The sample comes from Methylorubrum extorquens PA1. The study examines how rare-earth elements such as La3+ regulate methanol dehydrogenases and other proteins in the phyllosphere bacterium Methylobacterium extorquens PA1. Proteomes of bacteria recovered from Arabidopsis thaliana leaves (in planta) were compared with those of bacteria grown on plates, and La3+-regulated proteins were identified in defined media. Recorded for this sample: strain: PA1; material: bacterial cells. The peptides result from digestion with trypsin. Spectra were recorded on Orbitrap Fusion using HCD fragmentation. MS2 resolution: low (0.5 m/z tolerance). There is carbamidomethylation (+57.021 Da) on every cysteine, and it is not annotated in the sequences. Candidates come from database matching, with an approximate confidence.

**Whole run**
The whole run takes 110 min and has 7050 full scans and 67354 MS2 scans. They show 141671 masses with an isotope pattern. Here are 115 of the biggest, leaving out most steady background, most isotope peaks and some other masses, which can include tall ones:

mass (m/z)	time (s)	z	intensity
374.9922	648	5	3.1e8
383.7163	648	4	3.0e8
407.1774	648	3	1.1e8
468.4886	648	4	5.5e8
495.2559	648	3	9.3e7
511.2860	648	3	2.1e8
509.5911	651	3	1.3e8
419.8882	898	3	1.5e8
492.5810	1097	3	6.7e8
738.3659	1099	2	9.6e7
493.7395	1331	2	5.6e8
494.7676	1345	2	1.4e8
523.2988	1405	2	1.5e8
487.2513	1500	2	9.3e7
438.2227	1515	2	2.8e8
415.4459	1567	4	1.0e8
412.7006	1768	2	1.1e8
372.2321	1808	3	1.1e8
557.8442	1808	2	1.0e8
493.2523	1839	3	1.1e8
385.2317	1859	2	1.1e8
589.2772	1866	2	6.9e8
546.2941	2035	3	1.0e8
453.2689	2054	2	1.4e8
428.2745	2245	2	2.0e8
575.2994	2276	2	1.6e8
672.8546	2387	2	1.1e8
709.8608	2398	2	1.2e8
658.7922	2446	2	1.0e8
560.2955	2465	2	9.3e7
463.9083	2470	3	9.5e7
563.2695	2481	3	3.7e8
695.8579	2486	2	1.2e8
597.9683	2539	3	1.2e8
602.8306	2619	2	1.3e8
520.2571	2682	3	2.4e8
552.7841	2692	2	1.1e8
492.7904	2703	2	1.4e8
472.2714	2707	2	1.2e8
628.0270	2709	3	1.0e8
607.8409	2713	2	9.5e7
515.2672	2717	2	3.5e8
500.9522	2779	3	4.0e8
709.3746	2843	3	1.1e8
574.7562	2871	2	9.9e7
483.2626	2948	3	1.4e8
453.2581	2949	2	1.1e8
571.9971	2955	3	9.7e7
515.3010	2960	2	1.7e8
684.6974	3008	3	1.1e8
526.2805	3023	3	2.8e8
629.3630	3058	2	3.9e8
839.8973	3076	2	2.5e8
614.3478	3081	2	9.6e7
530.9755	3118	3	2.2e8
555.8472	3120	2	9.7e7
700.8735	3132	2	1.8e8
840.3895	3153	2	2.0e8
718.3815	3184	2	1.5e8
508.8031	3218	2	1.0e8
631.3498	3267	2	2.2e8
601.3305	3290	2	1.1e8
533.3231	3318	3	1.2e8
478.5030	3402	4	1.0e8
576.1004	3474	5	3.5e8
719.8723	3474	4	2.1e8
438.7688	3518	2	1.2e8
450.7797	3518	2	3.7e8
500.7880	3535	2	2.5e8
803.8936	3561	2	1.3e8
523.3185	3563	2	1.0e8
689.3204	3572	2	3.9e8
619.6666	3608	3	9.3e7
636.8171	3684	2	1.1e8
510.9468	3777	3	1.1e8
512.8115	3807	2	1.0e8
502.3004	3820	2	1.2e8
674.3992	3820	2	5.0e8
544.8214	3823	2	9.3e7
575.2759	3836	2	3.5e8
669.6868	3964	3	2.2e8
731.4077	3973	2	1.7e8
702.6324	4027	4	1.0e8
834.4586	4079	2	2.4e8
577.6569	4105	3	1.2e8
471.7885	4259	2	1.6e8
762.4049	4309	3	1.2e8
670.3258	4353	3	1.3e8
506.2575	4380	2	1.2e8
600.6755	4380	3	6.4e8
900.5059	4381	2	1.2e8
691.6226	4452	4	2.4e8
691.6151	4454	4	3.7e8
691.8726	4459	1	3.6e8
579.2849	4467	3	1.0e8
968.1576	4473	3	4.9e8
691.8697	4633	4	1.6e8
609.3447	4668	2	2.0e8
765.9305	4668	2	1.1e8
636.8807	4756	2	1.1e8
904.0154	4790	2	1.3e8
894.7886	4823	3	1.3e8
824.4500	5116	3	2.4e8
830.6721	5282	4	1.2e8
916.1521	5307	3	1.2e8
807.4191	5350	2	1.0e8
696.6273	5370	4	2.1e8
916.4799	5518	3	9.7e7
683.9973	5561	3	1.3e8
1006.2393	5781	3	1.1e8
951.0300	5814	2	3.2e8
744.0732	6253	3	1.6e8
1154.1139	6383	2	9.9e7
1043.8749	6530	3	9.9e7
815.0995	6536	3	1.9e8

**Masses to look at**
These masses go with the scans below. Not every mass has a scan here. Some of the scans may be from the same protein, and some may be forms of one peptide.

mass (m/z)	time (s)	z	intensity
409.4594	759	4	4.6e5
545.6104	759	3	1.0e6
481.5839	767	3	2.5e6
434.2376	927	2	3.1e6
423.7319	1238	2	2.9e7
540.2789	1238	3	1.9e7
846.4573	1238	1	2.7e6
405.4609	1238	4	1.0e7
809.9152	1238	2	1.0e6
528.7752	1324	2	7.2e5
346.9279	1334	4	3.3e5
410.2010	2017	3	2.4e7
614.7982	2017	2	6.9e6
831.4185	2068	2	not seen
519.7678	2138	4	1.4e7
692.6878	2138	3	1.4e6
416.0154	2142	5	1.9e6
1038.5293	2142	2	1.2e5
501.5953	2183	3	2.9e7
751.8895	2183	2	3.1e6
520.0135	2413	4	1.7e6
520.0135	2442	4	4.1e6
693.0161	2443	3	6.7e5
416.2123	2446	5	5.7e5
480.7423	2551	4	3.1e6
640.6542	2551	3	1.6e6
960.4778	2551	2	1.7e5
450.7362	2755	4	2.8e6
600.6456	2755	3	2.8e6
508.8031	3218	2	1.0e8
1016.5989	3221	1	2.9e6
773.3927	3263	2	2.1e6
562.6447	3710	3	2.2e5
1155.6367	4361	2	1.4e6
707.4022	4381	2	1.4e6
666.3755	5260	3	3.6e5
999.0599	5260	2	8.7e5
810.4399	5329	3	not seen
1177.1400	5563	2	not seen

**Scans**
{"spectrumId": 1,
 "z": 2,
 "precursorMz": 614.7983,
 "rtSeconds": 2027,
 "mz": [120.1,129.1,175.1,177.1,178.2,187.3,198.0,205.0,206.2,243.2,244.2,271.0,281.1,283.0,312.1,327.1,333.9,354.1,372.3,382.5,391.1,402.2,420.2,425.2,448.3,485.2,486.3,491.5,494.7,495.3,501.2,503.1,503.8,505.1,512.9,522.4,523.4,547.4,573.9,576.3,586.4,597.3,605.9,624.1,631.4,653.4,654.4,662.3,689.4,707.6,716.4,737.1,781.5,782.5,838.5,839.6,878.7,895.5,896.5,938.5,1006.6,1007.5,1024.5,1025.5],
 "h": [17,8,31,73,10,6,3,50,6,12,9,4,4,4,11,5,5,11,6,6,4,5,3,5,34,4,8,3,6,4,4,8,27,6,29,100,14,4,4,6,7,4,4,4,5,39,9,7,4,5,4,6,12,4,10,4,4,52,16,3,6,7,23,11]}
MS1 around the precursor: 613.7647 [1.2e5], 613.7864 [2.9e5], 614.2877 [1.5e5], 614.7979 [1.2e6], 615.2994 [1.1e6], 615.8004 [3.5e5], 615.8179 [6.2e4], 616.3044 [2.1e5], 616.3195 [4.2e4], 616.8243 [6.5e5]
Interpreted peaks:
ion	m/z
y1	175.1
y2	312.1
y3	425.2
y4	522.4
y5	653.4
y6	781.5
y7	838.5
y8	895.5
y9	1024.5
y9 2+	512.9
y10 2+	586.4
b2	205.0
b5	448.3
b6	576.3
y9-H2O	1006.6
y9-NH3	1007.5
y9-H2O 2+	503.8
b2-H2O	187.3
b7-H2O	689.4
a2	177.1
precursor-H2O 2+	605.9
immonium F	120.1
y4 isotope	523.4
y5 isotope	654.4
y6 isotope	782.5
y7 isotope	839.6
y8 isotope	896.5
y9 isotope	1025.5
Best match: GFEGGQMPLHR
Confidence: near certain

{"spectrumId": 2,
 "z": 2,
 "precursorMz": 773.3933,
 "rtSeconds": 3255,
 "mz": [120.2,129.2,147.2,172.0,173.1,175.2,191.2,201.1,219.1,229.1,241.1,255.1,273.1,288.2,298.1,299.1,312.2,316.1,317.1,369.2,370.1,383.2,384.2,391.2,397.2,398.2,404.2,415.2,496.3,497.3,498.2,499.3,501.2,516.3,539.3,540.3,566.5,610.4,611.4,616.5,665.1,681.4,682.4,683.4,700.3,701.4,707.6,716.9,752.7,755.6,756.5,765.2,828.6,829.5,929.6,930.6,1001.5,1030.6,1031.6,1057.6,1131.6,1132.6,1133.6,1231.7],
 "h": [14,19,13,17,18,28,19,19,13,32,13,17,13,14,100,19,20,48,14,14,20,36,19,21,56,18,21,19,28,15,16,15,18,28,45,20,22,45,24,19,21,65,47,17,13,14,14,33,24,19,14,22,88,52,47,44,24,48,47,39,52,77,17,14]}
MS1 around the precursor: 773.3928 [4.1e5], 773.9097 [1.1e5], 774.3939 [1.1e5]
Interpreted peaks:
ion	m/z
y1	175.2
y2	312.2
y3	383.2
y5	539.3
y6	610.4
y7	681.4
y8	828.6
y9	929.6
y10	1030.6
y11	1131.6
y11 2+	566.5
b2	172.0
b3	229.1
b4	316.1
b5	415.2
b6	516.3
b4-H2O	298.1
b5-H2O	397.2
b6-H2O	498.2
b8-H2O	700.3
a3	201.1
a4	288.2
immonium F	120.2
b5-H2O isotope	398.2
y5 isotope	540.3
y8 isotope	829.5
Best match: [+43.0058]-AGGSVTTTFAAGVAHR
Confidence: very likely

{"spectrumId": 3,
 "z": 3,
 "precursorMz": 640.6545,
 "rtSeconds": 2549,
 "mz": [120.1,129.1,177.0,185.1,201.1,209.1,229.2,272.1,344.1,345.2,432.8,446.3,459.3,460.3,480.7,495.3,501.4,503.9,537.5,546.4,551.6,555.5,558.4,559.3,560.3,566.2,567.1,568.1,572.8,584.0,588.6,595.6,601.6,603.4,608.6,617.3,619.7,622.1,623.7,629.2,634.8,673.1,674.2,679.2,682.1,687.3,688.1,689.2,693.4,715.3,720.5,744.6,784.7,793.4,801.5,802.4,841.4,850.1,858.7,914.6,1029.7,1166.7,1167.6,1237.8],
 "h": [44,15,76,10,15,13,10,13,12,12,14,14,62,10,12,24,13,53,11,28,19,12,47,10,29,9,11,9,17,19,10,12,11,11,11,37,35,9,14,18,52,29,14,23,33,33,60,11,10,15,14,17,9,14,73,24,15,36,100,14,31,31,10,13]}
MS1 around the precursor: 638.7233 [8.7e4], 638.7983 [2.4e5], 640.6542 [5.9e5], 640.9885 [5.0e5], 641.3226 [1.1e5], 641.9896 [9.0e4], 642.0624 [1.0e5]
Interpreted peaks:
ion	m/z
y4	459.3
y5	558.4
y7	801.5
y8	914.6
y9	1029.7
y10	1166.7
y10 2+	584.0
y11	1237.8
y11 2+	619.7
y12 2+	688.1
y13 2+	744.6
y15 2+	858.7
y15 3+	572.8
y16 3+	622.1
b5	546.4
b8 2+	446.3
b9 2+	503.9
b10 2+	560.3
b11 2+	617.3
b12 2+	682.1
b11-H2O 2+	608.6
b12-H2O 2+	673.1
precursor-H2O 3+	634.8
immonium F	120.1
y4 isotope	460.3
y5 isotope	559.3
y7 isotope	802.4
y10 isotope	1167.6
Best match: GFNNIHAHDLNEVNLGR
Confidence: near certain

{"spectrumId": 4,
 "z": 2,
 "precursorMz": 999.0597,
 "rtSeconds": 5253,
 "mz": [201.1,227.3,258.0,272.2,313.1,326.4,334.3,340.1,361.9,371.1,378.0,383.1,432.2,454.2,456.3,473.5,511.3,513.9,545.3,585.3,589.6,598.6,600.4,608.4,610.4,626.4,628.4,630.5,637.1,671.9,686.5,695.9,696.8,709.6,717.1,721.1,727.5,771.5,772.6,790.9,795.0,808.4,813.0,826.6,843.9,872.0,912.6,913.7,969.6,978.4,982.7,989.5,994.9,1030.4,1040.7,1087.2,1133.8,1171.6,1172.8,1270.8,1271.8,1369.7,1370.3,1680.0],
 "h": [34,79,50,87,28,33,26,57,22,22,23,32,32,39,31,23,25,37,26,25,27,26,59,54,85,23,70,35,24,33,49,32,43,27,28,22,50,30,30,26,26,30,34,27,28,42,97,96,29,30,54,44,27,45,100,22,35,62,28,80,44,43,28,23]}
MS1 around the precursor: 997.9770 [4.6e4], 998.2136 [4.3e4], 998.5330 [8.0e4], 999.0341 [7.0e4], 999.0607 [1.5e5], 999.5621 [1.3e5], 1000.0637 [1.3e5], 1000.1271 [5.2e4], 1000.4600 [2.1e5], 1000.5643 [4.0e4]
Interpreted peaks:
ion	m/z
y5	585.3
y6	686.5
y8	912.6
y9	1040.7
y10	1171.6
y11	1270.8
y12	1369.7
b3	272.2
b7	628.4
b8	727.5
b9	826.6
b6-H2O	511.3
b7-H2O	610.4
a7	600.4
y10 isotope	1172.8
y11 isotope	1271.8
Best match: TAVAEGVVVMQPETLALIR
Confidence: very likely

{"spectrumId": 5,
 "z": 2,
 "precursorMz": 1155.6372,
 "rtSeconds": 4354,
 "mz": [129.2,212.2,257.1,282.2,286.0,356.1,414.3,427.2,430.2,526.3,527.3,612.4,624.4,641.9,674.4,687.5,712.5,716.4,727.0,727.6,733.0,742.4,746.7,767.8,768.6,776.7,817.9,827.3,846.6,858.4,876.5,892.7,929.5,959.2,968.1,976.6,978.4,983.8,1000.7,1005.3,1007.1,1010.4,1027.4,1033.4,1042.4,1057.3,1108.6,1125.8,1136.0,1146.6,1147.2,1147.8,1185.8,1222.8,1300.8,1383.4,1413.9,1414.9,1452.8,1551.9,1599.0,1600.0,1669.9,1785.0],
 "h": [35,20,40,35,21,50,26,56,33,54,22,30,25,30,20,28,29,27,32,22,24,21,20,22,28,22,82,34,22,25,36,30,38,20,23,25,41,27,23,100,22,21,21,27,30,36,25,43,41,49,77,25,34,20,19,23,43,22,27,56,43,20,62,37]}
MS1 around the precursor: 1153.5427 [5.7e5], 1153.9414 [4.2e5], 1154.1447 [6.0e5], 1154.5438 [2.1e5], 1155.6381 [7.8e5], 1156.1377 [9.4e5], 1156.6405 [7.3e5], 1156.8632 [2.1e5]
Interpreted peaks:
ion	m/z
y4	430.2
y8	858.4
y9	929.5
y10	1000.7
y12	1185.8
y13	1300.8
y14	1413.9
y16	1599.0
y17	1669.9
y18	1785.0
y20 2+	978.4
y21 2+	1042.4
b3	356.1
b4	427.2
b5	526.3
b7	712.5
b10	1010.4
b11	1125.8
b15	1452.8
b15 2+	727.0
b16	1551.9
b16 2+	776.7
b18 2+	876.5
b20 2+	976.6
y1-H2O	129.2
y7-NH3	742.4
b6-NH3	624.4
b11-NH3	1108.6
b21 2+ or y21-H2O 2+	1033.4
precursor-H2O 2+	1146.6
b5 isotope	527.3
y14 isotope	1414.9
y16 isotope	1600.0
Best match: VQQAVDAGKLDANAAVTVEALVK
Confidence: near certain

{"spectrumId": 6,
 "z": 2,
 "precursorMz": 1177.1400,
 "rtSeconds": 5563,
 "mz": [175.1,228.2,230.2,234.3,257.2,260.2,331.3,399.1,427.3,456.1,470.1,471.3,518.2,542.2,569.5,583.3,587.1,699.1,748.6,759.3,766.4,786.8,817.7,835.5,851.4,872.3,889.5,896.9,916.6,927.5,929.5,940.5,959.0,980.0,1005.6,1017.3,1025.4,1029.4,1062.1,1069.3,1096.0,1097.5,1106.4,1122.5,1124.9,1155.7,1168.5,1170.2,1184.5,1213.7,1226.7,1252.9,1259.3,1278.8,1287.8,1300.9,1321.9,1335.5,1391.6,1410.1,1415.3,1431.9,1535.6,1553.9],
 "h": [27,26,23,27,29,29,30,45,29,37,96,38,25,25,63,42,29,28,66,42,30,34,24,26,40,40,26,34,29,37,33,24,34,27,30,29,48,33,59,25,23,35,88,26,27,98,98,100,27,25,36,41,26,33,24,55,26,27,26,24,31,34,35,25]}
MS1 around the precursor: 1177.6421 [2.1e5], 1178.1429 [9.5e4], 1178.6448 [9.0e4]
Relative to scan 5, this peptide measures about 43.01 Da heavier. The peaks in common include that scan's y9 and y13. Moved by the same mass, divided by the ion's charge: scan 5's b3 to 399.1, b4 to 470.1, b15 2+ to 748.6.
Interpreted peaks:
ion	m/z
y7	759.3
y9	929.5
y13	1300.9
y17 2+	835.5
y22 2+	1106.4
b3	399.1
b4	470.1
b9	940.5
b15 2+	748.6
y2-H2O	228.2
y5-NH3	542.2
b13-H2O	1335.5
b4 isotope	471.3
Best match: [+43.0058]-VQQAVDAGKLDANAAVTVEALVK
Confidence: very likely

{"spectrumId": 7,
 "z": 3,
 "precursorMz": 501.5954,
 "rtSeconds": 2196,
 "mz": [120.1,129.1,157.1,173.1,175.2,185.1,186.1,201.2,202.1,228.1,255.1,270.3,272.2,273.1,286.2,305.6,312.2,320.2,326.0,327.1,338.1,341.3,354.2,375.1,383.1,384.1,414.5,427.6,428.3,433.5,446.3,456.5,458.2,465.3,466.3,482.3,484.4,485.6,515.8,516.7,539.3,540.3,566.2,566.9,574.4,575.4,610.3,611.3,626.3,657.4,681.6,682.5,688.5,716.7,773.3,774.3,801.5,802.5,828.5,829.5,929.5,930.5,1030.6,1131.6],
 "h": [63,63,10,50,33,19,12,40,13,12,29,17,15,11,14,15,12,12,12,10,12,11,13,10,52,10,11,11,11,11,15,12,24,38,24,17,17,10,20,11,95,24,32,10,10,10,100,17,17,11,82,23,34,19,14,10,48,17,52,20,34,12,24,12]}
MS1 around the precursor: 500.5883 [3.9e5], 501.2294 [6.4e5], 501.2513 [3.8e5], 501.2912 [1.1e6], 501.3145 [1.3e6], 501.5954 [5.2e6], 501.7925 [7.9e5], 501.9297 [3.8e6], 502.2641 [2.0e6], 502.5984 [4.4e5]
Against scan 2, this peptide measures about 43.01 Da lighter. Recurring here: that scan's y5, y6, y7, y8, y9, y10, y11 and y11 2+. Moved by the same mass: scan 2's b2 to 129.1.
Interpreted peaks:
ion	m/z
y1	175.2
y2	312.2
y3	383.1
y4	482.3
y5	539.3
y5 2+	270.3
y6	610.3
y7	681.6
y7 2+	341.3
y8	828.5
y9	929.5
y9 2+	465.3
y10	1030.6
y10 2+	515.8
y11	1131.6
y11 2+	566.2
y15 2+	716.7
b2	129.1
b7	574.4
b8 2+	338.1
b4-H2O	255.1
b5-H2O	354.2
immonium F	120.1
y3 isotope	384.1
y5 isotope	540.3
y6 isotope	611.3
y7 isotope	682.5
y8 isotope	829.5
y9 isotope	930.5
Best match: AGGSVTTTFAAGVAHR
Confidence: near certain

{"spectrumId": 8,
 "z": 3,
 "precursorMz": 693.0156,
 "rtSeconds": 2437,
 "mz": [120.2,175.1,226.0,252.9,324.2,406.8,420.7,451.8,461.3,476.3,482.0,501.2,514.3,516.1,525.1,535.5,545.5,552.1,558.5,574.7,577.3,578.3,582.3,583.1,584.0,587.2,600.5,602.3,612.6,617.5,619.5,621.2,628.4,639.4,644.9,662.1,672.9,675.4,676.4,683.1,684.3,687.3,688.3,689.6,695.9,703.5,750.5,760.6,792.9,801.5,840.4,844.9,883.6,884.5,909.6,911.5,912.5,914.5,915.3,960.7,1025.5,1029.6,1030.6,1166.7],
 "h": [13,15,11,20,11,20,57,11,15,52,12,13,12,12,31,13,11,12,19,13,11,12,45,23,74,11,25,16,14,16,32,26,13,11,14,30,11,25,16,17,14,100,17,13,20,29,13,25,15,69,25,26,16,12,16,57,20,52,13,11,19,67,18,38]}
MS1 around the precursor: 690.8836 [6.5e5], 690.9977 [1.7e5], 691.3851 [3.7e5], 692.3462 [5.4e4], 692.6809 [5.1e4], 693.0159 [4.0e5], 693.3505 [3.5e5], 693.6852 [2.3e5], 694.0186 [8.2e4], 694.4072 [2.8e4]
Compared with scan 3, the neutral mass is about 157.08 Da heavier. Recurring here: scan 3's y5, y7, y8, y9, y10, y10 2+ and y11 2+. Shifted by that mass, divided by the ion's charge: that scan's b5 to 703.5 (b6 here), b8 2+ to 525.1 (b9 2+ here), b9 2+ to 582.3 (b10 2+ here), b11 2+ to 695.9 (b12 2+ here), b12 2+ to 760.6 (b13 2+ here).
Interpreted peaks:
ion	m/z
y1	175.1
y5	558.5
y7	801.5
y8	914.5
y9	1029.6
y10	1166.7
y10 2+	584.0
y11 2+	619.5
b4	476.3
b6	703.5
b7	840.4
b8	911.5
b9 2+	525.1
b10 2+	582.3
b12 2+	695.9
b13 2+	760.6
immonium F	120.2
b8 isotope	912.5
y8 isotope	915.3
y9 isotope	1030.6
Best match: RGFN[+0.9840]NIHAHDLNEVNLGR
Confidence: very likely

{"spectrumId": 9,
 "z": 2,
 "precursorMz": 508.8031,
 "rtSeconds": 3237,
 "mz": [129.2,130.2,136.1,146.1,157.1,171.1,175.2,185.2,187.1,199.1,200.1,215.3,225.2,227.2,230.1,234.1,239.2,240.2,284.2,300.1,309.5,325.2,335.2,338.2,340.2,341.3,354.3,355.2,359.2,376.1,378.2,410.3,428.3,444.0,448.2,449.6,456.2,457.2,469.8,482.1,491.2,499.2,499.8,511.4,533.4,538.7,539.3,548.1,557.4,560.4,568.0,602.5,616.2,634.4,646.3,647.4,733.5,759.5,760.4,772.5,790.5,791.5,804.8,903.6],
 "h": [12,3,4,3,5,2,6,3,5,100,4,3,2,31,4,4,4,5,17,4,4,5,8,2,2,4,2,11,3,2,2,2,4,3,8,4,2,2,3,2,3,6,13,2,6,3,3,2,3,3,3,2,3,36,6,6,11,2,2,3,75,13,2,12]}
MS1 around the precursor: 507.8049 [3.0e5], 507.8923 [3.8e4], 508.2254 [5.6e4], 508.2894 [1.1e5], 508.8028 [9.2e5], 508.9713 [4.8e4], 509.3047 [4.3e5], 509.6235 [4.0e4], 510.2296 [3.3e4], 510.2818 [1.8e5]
Interpreted peaks:
ion	m/z
y2	234.1
y3	335.2
y4	448.2
y6	634.4
y7	733.5
y8	790.5
y9	903.6
b2	227.2
b3	284.2
y1-H2O	129.2
y5-NH3	560.4
a2	199.1
a4	355.2
precursor-H2O 2+	499.8
y8 isotope	791.5
Best match: LLGVGELTSK
Confidence: near certain

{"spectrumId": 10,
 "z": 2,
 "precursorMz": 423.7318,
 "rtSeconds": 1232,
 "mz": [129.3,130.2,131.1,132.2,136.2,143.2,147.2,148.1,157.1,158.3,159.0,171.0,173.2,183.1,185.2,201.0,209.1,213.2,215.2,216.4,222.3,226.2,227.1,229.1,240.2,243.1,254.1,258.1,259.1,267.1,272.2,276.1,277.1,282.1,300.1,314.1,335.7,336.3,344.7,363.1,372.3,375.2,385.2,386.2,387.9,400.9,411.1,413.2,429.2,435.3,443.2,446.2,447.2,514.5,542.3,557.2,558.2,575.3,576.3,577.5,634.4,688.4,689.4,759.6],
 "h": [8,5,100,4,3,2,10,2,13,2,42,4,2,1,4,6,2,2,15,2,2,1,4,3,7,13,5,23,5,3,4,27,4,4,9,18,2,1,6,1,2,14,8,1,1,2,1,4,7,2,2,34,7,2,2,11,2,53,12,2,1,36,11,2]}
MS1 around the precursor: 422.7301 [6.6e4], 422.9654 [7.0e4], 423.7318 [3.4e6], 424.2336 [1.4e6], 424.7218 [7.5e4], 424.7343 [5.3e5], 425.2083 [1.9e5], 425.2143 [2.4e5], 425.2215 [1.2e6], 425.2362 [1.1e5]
Interpreted peaks:
ion	m/z
y1	147.2
y2	276.1
y3	375.2
y4	446.2
y5	575.3
y6	688.4
y6 2+	344.7
b2	159.0
b3	272.2
y2-H2O	258.1
y4-NH3	429.2
y5-H2O	557.2
b3-H2O	254.1
a2	131.1
y4 isotope	447.2
y5-H2O isotope	558.2
y5 isotope	576.3
y6 isotope	689.4
Best match: SAIEAVEK
Confidence: near certain

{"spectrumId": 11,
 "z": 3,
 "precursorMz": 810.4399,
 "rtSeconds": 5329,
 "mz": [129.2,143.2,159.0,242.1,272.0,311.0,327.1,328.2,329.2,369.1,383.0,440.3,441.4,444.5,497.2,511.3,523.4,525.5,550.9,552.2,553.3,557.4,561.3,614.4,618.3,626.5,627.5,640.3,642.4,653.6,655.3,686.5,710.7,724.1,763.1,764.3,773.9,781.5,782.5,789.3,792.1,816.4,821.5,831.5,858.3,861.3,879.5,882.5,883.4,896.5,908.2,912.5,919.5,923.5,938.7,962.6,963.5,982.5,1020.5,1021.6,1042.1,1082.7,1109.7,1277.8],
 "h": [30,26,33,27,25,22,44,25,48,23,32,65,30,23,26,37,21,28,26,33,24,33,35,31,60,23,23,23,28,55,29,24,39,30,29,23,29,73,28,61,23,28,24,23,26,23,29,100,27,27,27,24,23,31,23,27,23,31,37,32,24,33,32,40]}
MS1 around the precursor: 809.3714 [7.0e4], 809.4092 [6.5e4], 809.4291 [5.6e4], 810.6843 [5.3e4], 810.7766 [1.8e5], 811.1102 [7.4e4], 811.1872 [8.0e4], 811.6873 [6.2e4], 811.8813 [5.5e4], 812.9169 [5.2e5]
Interpreted peaks:
ion	m/z
y5	561.3
y6	618.3
y7	781.5
y8	882.5
y11	1109.7
b4	327.1
b5	440.3
y7 isotope	782.5
y8 isotope	883.4
Best match: ALAALLAGQIEPTAGAVTYGGTDLR
Confidence: very likely

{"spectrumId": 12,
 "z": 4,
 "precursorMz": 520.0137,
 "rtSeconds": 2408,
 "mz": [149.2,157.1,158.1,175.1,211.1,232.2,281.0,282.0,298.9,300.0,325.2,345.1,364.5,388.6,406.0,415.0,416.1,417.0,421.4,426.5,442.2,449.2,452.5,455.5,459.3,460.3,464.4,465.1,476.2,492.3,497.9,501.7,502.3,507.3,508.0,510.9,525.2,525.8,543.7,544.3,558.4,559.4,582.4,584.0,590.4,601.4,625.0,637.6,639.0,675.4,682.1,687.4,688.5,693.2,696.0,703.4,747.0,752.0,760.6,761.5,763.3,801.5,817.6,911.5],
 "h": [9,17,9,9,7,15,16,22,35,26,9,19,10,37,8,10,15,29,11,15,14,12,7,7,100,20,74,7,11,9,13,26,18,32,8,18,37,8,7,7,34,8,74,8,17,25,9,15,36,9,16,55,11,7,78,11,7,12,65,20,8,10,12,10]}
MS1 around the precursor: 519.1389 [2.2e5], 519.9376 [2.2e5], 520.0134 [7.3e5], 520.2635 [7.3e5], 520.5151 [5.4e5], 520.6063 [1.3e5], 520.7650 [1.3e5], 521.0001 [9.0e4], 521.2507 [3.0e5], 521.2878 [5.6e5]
Same neutral mass as scan 8, at another charge and at about the same time. Shared peaks include that scan's b9 2+, b10 2+, b12 2+, b13 2+, y1, y5, y7 and y10 2+.
Interpreted peaks:
ion	m/z
y1	175.1
y2	232.2
y4	459.3
y5	558.4
y6	687.4
y7	801.5
y10 2+	584.0
b4	476.2
b5	590.4
b6	703.4
b8	911.5
b9 2+	525.2
b10 2+	582.4
b10 3+	388.6
b11 2+	639.0
b12 2+	696.0
b12 3+	464.4
b13 2+	760.6
b13 3+	507.3
y1-H2O	157.1
y4-NH3	442.2
a6	675.4
y4 isotope	460.3
y5 isotope	559.4
y6 isotope	688.5
Best match: RGFN[+0.9840]NIHAHDLNEVNLGR
Confidence: likely
Lower-ranked matches: RGFNN[+0.9840]IHAHDLNEVNLGR, long shot
The site of the modification is ambiguous.

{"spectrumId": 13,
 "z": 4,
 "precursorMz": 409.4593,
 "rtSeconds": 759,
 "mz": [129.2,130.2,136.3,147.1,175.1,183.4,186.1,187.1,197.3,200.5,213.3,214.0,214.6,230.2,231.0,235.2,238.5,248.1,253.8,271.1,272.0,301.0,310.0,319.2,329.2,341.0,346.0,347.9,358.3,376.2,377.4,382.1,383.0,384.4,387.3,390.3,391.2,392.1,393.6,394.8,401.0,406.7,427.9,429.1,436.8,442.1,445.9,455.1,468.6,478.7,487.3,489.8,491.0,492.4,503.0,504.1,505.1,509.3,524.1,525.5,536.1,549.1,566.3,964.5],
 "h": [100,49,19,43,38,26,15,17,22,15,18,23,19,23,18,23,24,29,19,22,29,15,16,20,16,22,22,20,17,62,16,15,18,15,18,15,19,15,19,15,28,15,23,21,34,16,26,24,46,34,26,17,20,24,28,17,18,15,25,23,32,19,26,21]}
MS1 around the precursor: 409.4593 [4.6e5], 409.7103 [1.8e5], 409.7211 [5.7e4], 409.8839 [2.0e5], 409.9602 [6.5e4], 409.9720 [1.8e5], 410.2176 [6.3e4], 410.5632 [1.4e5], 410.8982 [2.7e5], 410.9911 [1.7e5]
Interpreted peaks:
ion	m/z
y1	147.1
y2	248.1
y3	319.2
y4	376.2
y5	505.1
y8 2+	445.9
b4	503.0
y1-H2O	129.2
y8-H2O 2+	436.8
Best match: M[+15.9949]KLNEIRDNEGATK
Confidence: near certain

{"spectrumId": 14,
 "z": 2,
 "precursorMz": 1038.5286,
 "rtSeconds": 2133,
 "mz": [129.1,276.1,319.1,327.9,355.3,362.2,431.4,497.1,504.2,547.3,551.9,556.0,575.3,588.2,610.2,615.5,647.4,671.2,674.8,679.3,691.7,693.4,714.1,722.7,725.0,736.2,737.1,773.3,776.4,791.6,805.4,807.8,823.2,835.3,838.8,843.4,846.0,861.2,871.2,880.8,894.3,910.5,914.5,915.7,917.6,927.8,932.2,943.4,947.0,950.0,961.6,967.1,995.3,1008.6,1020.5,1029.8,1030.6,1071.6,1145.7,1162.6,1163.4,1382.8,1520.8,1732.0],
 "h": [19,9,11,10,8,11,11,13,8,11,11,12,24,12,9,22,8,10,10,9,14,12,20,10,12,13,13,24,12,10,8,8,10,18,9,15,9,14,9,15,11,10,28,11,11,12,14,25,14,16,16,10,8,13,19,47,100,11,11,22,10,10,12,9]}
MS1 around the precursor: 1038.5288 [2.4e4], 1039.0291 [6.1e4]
Interpreted peaks:
ion	m/z
y8	914.5
y16 2+	932.2
b8	910.5
b10	1162.6
b15	1732.0
a1	129.1
precursor-H2O 2+	1029.8
y8 isotope	915.7
Best match: RGFNNIHAHDLNEVNLGR
Confidence: very likely

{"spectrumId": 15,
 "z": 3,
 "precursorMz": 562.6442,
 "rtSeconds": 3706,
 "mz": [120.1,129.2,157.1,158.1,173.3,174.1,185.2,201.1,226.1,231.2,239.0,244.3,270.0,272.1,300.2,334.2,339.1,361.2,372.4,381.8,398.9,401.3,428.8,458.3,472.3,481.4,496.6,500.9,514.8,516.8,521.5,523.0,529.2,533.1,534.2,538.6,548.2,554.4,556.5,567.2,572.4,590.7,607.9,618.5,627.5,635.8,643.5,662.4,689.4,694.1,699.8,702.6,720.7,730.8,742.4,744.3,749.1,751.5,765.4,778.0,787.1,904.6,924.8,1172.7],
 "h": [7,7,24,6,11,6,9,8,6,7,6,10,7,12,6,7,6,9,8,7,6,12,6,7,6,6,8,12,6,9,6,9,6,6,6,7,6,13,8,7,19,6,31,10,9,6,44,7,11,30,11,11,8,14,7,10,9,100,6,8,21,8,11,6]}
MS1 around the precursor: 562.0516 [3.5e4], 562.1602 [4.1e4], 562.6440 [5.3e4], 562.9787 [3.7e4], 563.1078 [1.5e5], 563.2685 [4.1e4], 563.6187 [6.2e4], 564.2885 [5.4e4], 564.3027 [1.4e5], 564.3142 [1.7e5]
Interpreted peaks:
ion	m/z
y10 2+	572.4
y11 2+	607.9
y13 2+	694.1
y14 2+	751.5
y15 2+	787.1
b2	185.2
b3	300.2
b5	472.3
b14 2+	699.8
a2 or y1-H2O	157.1
y3 2+ or b4 2+	201.1
a3 or b6 2+	272.1
y3 or b4	401.3
y12 2+ or b13 2+	643.5
Best match: LADTAATEAGLRDLIR
Confidence: near certain

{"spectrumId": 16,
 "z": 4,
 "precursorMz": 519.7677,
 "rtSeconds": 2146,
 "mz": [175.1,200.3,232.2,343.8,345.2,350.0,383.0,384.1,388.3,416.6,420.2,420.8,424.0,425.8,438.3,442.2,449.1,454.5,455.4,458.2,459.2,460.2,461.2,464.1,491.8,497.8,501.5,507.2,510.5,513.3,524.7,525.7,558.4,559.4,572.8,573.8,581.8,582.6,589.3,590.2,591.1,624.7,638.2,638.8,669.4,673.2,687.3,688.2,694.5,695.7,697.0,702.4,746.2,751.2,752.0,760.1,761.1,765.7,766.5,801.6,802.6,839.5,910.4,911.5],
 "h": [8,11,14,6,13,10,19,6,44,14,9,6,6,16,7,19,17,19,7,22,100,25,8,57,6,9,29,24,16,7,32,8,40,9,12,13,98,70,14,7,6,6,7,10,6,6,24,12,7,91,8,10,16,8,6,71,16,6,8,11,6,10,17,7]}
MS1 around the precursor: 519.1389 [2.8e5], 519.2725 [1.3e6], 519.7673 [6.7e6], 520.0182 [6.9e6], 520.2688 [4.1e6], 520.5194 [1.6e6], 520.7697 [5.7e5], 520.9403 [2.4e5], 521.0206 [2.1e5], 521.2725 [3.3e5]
Relative to scan 8, the neutral mass is about 0.98 Da lighter. Recurring here: scan 8's b9 2+, b10 2+, b12 2+, b13 2+, y1 and y5.
Interpreted peaks:
ion	m/z
y1	175.1
y2	232.2
y3	345.2
y4	459.2
y5	558.4
y6	687.3
y14 2+	801.6
b5	589.3
b6	702.4
b7	839.5
b8	910.4
b9 2+	524.7
b9 3+	350.0
b10 2+	581.8
b10 3+	388.3
b11 2+	638.2
b12 2+	695.7
b12 3+	464.1
b13 2+	760.1
y4-NH3	442.2
y6-H2O	669.4
b10-H2O 2+ or y15 3+	572.8
y4 isotope	460.2
y5 isotope	559.4
b5 isotope	590.2
y6 isotope	688.2
b8 isotope	911.5
Best match: RGFNNIHAHDLNEVNLGR
Confidence: near certain

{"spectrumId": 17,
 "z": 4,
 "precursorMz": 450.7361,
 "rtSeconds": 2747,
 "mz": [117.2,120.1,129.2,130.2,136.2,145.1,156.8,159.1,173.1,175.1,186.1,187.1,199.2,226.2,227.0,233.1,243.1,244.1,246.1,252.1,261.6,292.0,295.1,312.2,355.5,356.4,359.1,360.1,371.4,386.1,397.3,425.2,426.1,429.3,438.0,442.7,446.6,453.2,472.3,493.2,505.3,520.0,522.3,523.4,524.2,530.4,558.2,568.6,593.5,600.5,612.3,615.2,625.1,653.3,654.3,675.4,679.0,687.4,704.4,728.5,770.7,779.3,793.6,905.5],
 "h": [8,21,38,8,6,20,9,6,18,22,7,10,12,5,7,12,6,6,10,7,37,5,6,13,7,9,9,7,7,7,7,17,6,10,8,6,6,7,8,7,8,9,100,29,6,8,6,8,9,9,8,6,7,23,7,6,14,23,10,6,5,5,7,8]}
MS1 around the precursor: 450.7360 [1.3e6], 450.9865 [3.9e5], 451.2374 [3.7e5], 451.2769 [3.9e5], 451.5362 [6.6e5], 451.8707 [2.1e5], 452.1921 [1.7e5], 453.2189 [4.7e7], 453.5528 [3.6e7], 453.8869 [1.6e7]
Relative to scan 1, the neutral mass is about 571.33 Da heavier. The peaks in common include that scan's y1, y2, y3, y4 and y5.
Interpreted peaks:
ion	m/z
y1	175.1
y2	312.2
y2 2+	156.8
y3	425.2
y4	522.3
y4 2+	261.6
y5	653.3
y12 2+	679.0
y14 3+	520.0
b2	145.1
b3	244.1
b9	905.5
y4-NH3	505.3
b3-H2O	226.2
b7-NH3	612.3
immonium F	120.1
y4 isotope	523.4
y5 isotope	654.3
Best match: SGVSIKGFEGGQMPLHR
Confidence: near certain

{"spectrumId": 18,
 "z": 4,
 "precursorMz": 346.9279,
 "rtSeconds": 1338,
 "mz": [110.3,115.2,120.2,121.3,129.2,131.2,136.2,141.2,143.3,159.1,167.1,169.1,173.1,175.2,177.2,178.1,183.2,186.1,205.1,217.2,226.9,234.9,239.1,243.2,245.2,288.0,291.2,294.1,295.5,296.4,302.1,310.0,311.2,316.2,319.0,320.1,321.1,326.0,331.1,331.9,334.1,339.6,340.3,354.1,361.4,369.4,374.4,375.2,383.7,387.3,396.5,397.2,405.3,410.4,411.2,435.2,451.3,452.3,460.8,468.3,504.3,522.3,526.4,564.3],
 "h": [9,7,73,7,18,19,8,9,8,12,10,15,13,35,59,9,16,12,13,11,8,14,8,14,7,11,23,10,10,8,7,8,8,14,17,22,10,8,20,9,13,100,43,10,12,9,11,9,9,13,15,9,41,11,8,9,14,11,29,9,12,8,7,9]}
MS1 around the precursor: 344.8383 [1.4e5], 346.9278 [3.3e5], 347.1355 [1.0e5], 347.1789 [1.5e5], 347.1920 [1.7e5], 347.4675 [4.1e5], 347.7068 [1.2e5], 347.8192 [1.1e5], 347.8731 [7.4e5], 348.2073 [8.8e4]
Compared with scan 1, this peptide measures about 156.10 Da heavier. Shared peaks include scan 1's b2 and y1. Shifted by that mass: scan 1's y2 to 468.3 (y3 here).
Interpreted peaks:
ion	m/z
y1	175.2
y2	331.1
y3	468.3
y6 2+	405.3
y9 2+	526.4
b2	205.1
b3	334.1
b7 2+	354.1
b3-H2O	316.2
a2	177.2
immonium H	110.3
immonium F	120.2
Best match: GFEGGQMPLHRR
Confidence: near certain

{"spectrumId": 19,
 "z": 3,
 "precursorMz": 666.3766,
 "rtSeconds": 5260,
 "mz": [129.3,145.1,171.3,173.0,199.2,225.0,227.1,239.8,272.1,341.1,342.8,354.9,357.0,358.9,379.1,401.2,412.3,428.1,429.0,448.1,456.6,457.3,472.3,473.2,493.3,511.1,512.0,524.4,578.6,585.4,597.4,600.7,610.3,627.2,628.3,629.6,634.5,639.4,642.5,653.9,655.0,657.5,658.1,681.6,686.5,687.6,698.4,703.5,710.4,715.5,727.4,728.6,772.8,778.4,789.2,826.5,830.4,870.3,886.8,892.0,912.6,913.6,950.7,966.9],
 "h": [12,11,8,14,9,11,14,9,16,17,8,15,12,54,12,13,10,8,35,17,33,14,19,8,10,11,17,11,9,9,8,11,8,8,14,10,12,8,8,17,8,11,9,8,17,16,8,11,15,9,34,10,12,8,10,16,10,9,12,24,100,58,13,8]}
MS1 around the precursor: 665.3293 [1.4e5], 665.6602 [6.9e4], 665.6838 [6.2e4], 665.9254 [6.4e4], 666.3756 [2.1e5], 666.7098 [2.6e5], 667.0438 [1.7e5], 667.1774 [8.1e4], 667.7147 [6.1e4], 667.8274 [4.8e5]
The same neutral mass as scan 4, in a different charge state and at about the same time. Recurring here: scan 4's b3, b7, b8, b9, y5, y6 and y8.
Interpreted peaks:
ion	m/z
y3	401.2
y5	585.4
y6	686.5
y8	912.6
y8 2+	456.6
b2	173.0
b3	272.1
b7	628.3
b8	727.4
b9	826.5
b7-H2O	610.3
y4 or b5	472.3
y8 isotope	913.6
Best match: TAVAEGVVVMQPETLALIR
Confidence: near certain

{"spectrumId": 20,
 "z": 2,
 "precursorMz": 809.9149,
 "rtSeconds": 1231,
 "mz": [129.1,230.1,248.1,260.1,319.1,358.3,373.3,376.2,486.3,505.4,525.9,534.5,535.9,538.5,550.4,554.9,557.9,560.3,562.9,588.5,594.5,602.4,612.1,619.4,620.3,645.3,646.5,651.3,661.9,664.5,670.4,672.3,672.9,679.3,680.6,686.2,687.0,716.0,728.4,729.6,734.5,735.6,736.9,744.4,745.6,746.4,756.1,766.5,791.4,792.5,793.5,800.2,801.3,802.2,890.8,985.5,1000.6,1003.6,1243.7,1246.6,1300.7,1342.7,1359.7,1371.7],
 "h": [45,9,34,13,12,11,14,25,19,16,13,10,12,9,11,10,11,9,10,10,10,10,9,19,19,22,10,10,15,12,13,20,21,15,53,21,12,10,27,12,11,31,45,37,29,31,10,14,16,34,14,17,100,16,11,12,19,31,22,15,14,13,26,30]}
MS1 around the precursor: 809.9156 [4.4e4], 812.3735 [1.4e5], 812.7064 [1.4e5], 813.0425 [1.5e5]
Against scan 13, this peptide measures about 15.99 Da lighter. Recurring here: scan 13's y2, y4 and y5.
Interpreted peaks:
ion	m/z
y2	248.1
y4	376.2
y5	505.4
y6	619.4
y7	734.5
y9	1003.6
y11	1246.6
y12	1359.7
y12 2+	680.6
y13 2+	744.4
b2	260.1
b3	373.3
b8	1000.6
b10	1243.7
b11	1300.7
b12	1371.7
b13 2+	736.9
y1-H2O	129.1
y4-H2O	358.3
y6-NH3	602.4
y12-NH3	1342.7
y13-H2O 2+	735.6
b9 2+ or y10-H2O 2+	557.9
precursor-H2O 2+	801.3
Best match: MKLNEIRDNEGATK
Confidence: near certain

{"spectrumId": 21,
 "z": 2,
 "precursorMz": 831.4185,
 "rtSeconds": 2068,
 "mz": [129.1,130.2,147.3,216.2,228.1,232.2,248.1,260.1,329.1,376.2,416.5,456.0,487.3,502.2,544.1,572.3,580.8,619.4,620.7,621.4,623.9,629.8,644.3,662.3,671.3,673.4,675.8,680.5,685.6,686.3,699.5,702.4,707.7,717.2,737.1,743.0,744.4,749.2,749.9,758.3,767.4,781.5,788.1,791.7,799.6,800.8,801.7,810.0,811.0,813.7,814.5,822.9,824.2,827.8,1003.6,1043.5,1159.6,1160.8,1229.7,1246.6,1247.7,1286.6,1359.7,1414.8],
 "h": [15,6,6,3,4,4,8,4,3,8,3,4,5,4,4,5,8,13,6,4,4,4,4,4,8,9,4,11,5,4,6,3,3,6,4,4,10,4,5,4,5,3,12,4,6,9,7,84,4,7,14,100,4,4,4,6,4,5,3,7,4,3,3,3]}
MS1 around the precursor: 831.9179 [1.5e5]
Compared with scan 20, the neutral mass is about 43.01 Da heavier. The peaks in common include that scan's y2, y4, y6, y9, y11, y12 and y12 2+. Shifted by that mass: scan 20's b8 to 1043.5, b10 to 1286.6, b12 to 1414.8.
Interpreted peaks:
ion	m/z
y2	248.1
y4	376.2
y6	619.4
y9	1003.6
y11	1246.6
y11 2+	623.9
y12	1359.7
y12 2+	680.5
b8	1043.5
b10	1286.6
b12	1414.8
y1-H2O	129.1
y5-H2O	487.3
y7-NH3	717.2
y12-H2O 2+	671.3
a6 or y13 2+	744.4
y11 isotope	1247.7
Best match: [+43.0058]-MKLNEIRDNEGATK
Confidence: very likely

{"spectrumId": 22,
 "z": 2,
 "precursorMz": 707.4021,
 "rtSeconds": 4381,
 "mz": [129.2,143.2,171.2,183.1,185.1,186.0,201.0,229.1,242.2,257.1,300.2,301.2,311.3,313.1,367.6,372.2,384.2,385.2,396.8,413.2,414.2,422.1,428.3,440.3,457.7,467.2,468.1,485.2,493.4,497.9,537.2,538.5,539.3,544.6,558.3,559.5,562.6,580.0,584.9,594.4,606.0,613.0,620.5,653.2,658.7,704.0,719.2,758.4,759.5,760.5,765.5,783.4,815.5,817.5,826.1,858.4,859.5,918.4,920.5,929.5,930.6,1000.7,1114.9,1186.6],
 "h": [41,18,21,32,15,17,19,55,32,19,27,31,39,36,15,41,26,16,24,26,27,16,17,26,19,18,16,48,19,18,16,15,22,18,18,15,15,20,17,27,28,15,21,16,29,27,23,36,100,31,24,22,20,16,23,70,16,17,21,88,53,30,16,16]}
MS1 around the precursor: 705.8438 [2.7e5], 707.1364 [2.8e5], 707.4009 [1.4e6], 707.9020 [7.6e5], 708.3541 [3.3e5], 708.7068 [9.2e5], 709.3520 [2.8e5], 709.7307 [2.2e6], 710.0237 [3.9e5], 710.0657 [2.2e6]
Relative to scan 5, the neutral mass is about 896.47 Da lighter. The peaks in common include that scan's y8, y9 and y10. Moved by the same mass: that scan's b11 to 229.1 (b2 here).
Interpreted peaks:
ion	m/z
y7	759.5
y8	858.4
y9	929.5
y10	1000.7
b2	229.1
b3	300.2
b4	414.2
b5	485.2
b5-H2O	467.2
a2	201.0
y7 isotope	760.5
y8 isotope	859.5
y9 isotope	930.6
Best match: LDANAAVTVEALVK
Confidence: near certain

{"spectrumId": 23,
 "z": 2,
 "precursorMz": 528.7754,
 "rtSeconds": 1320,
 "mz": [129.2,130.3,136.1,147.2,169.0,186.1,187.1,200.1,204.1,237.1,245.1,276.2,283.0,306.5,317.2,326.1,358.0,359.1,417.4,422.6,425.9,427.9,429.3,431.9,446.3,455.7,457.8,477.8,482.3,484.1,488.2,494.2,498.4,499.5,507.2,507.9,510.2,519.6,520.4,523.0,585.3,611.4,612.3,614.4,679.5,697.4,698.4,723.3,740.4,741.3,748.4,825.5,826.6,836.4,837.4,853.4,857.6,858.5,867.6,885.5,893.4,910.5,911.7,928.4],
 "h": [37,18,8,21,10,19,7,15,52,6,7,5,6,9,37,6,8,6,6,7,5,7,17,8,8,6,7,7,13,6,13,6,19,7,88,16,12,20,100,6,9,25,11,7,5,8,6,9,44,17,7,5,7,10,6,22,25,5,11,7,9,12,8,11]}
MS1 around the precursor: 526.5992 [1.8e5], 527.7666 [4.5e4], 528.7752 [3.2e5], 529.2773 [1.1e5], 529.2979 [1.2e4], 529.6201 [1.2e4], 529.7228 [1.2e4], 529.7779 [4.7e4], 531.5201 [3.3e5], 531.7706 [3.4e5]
Interpreted peaks: none
Best match: unknown

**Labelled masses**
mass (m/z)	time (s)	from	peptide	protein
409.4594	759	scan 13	M[+15.9949]KLNEIRDNEGATK	rplO
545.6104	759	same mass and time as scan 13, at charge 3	M[+15.9949]KLNEIRDNEGATK	rplO
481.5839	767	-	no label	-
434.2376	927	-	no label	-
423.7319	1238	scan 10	SAIEAVEK	rplO
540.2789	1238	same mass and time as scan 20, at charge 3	MKLNEIRDNEGATK	rplO
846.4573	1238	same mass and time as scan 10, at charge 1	SAIEAVEK	rplO
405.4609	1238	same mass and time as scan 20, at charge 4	MKLNEIRDNEGATK	rplO
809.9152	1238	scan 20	MKLNEIRDNEGATK	rplO
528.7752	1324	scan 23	no label	-
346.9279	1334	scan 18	GFEGGQMPLHRR	rplO
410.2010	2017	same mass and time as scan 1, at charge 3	GFEGGQMPLHR	rplO
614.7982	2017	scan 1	GFEGGQMPLHR	rplO
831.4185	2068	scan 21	[+43.0058]-MKLNEIRDNEGATK	rplO
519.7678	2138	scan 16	RGFNNIHAHDLNEVNLGR	rplO
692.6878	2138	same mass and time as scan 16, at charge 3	RGFNNIHAHDLNEVNLGR	rplO
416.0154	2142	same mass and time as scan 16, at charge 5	RGFNNIHAHDLNEVNLGR	rplO
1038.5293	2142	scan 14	RGFNNIHAHDLNEVNLGR	rplO
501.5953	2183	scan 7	AGGSVTTTFAAGVAHR	rplO
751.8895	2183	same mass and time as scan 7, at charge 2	AGGSVTTTFAAGVAHR	rplO
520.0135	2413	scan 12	RGFN[+0.9840]NIHAHDLNEVNLGR (site uncertain)	rplO
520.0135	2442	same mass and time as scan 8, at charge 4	RGFN[+0.9840]NIHAHDLNEVNLGR	rplO
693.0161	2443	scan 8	RGFN[+0.9840]NIHAHDLNEVNLGR	rplO
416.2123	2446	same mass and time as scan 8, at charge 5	RGFN[+0.9840]NIHAHDLNEVNLGR	rplO
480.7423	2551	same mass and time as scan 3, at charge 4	GFNNIHAHDLNEVNLGR	rplO
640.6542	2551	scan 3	GFNNIHAHDLNEVNLGR	rplO
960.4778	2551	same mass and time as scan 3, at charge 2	GFNNIHAHDLNEVNLGR	rplO
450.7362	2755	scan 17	SGVSIKGFEGGQMPLHR	rplO
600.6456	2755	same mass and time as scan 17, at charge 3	SGVSIKGFEGGQMPLHR	rplO
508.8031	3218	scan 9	LLGVGELTSK	rplO
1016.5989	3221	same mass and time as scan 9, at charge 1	LLGVGELTSK	rplO
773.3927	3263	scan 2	[+43.0058]-AGGSVTTTFAAGVAHR	rplO
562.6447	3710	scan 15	LADTAATEAGLRDLIR	ABC transporter ATP-binding protein/permease (A0AAX3WG04)
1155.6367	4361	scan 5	VQQAVDAGKLDANAAVTVEALVK	rplO
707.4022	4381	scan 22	LDANAAVTVEALVK	rplO
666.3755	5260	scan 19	TAVAEGVVVMQPETLALIR	moaC
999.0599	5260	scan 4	TAVAEGVVVMQPETLALIR	moaC
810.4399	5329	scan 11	ALAALLAGQIEPTAGAVTYGGTDLR	ABC transporter ATP-binding protein/permease (A0AAX3WG04)
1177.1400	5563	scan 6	[+43.0058]-VQQAVDAGKLDANAAVTVEALVK	rplO

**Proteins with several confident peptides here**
- Scans 1, 2, 3, 5, 6, 7, 8, 9, 10, 12, 13, 14, 16, 17, 18, 20, 21 and 22: 11 peptides of Large ribosomal subunit protein uL15 (rplO, A9W4S1, Methylorubrum extorquens). These scans cover residues 1-14, 42-59, 63-103, 116-125 and 136-159 of its 169 residues.
- Scans 11 and 15: 2 peptides of ABC transporter ATP-binding protein/permease (KEC54_25630, A0AAX3WG04, Methylorubrum extorquens). These scans cover residues 217-232 and 411-435 of its 867 residues.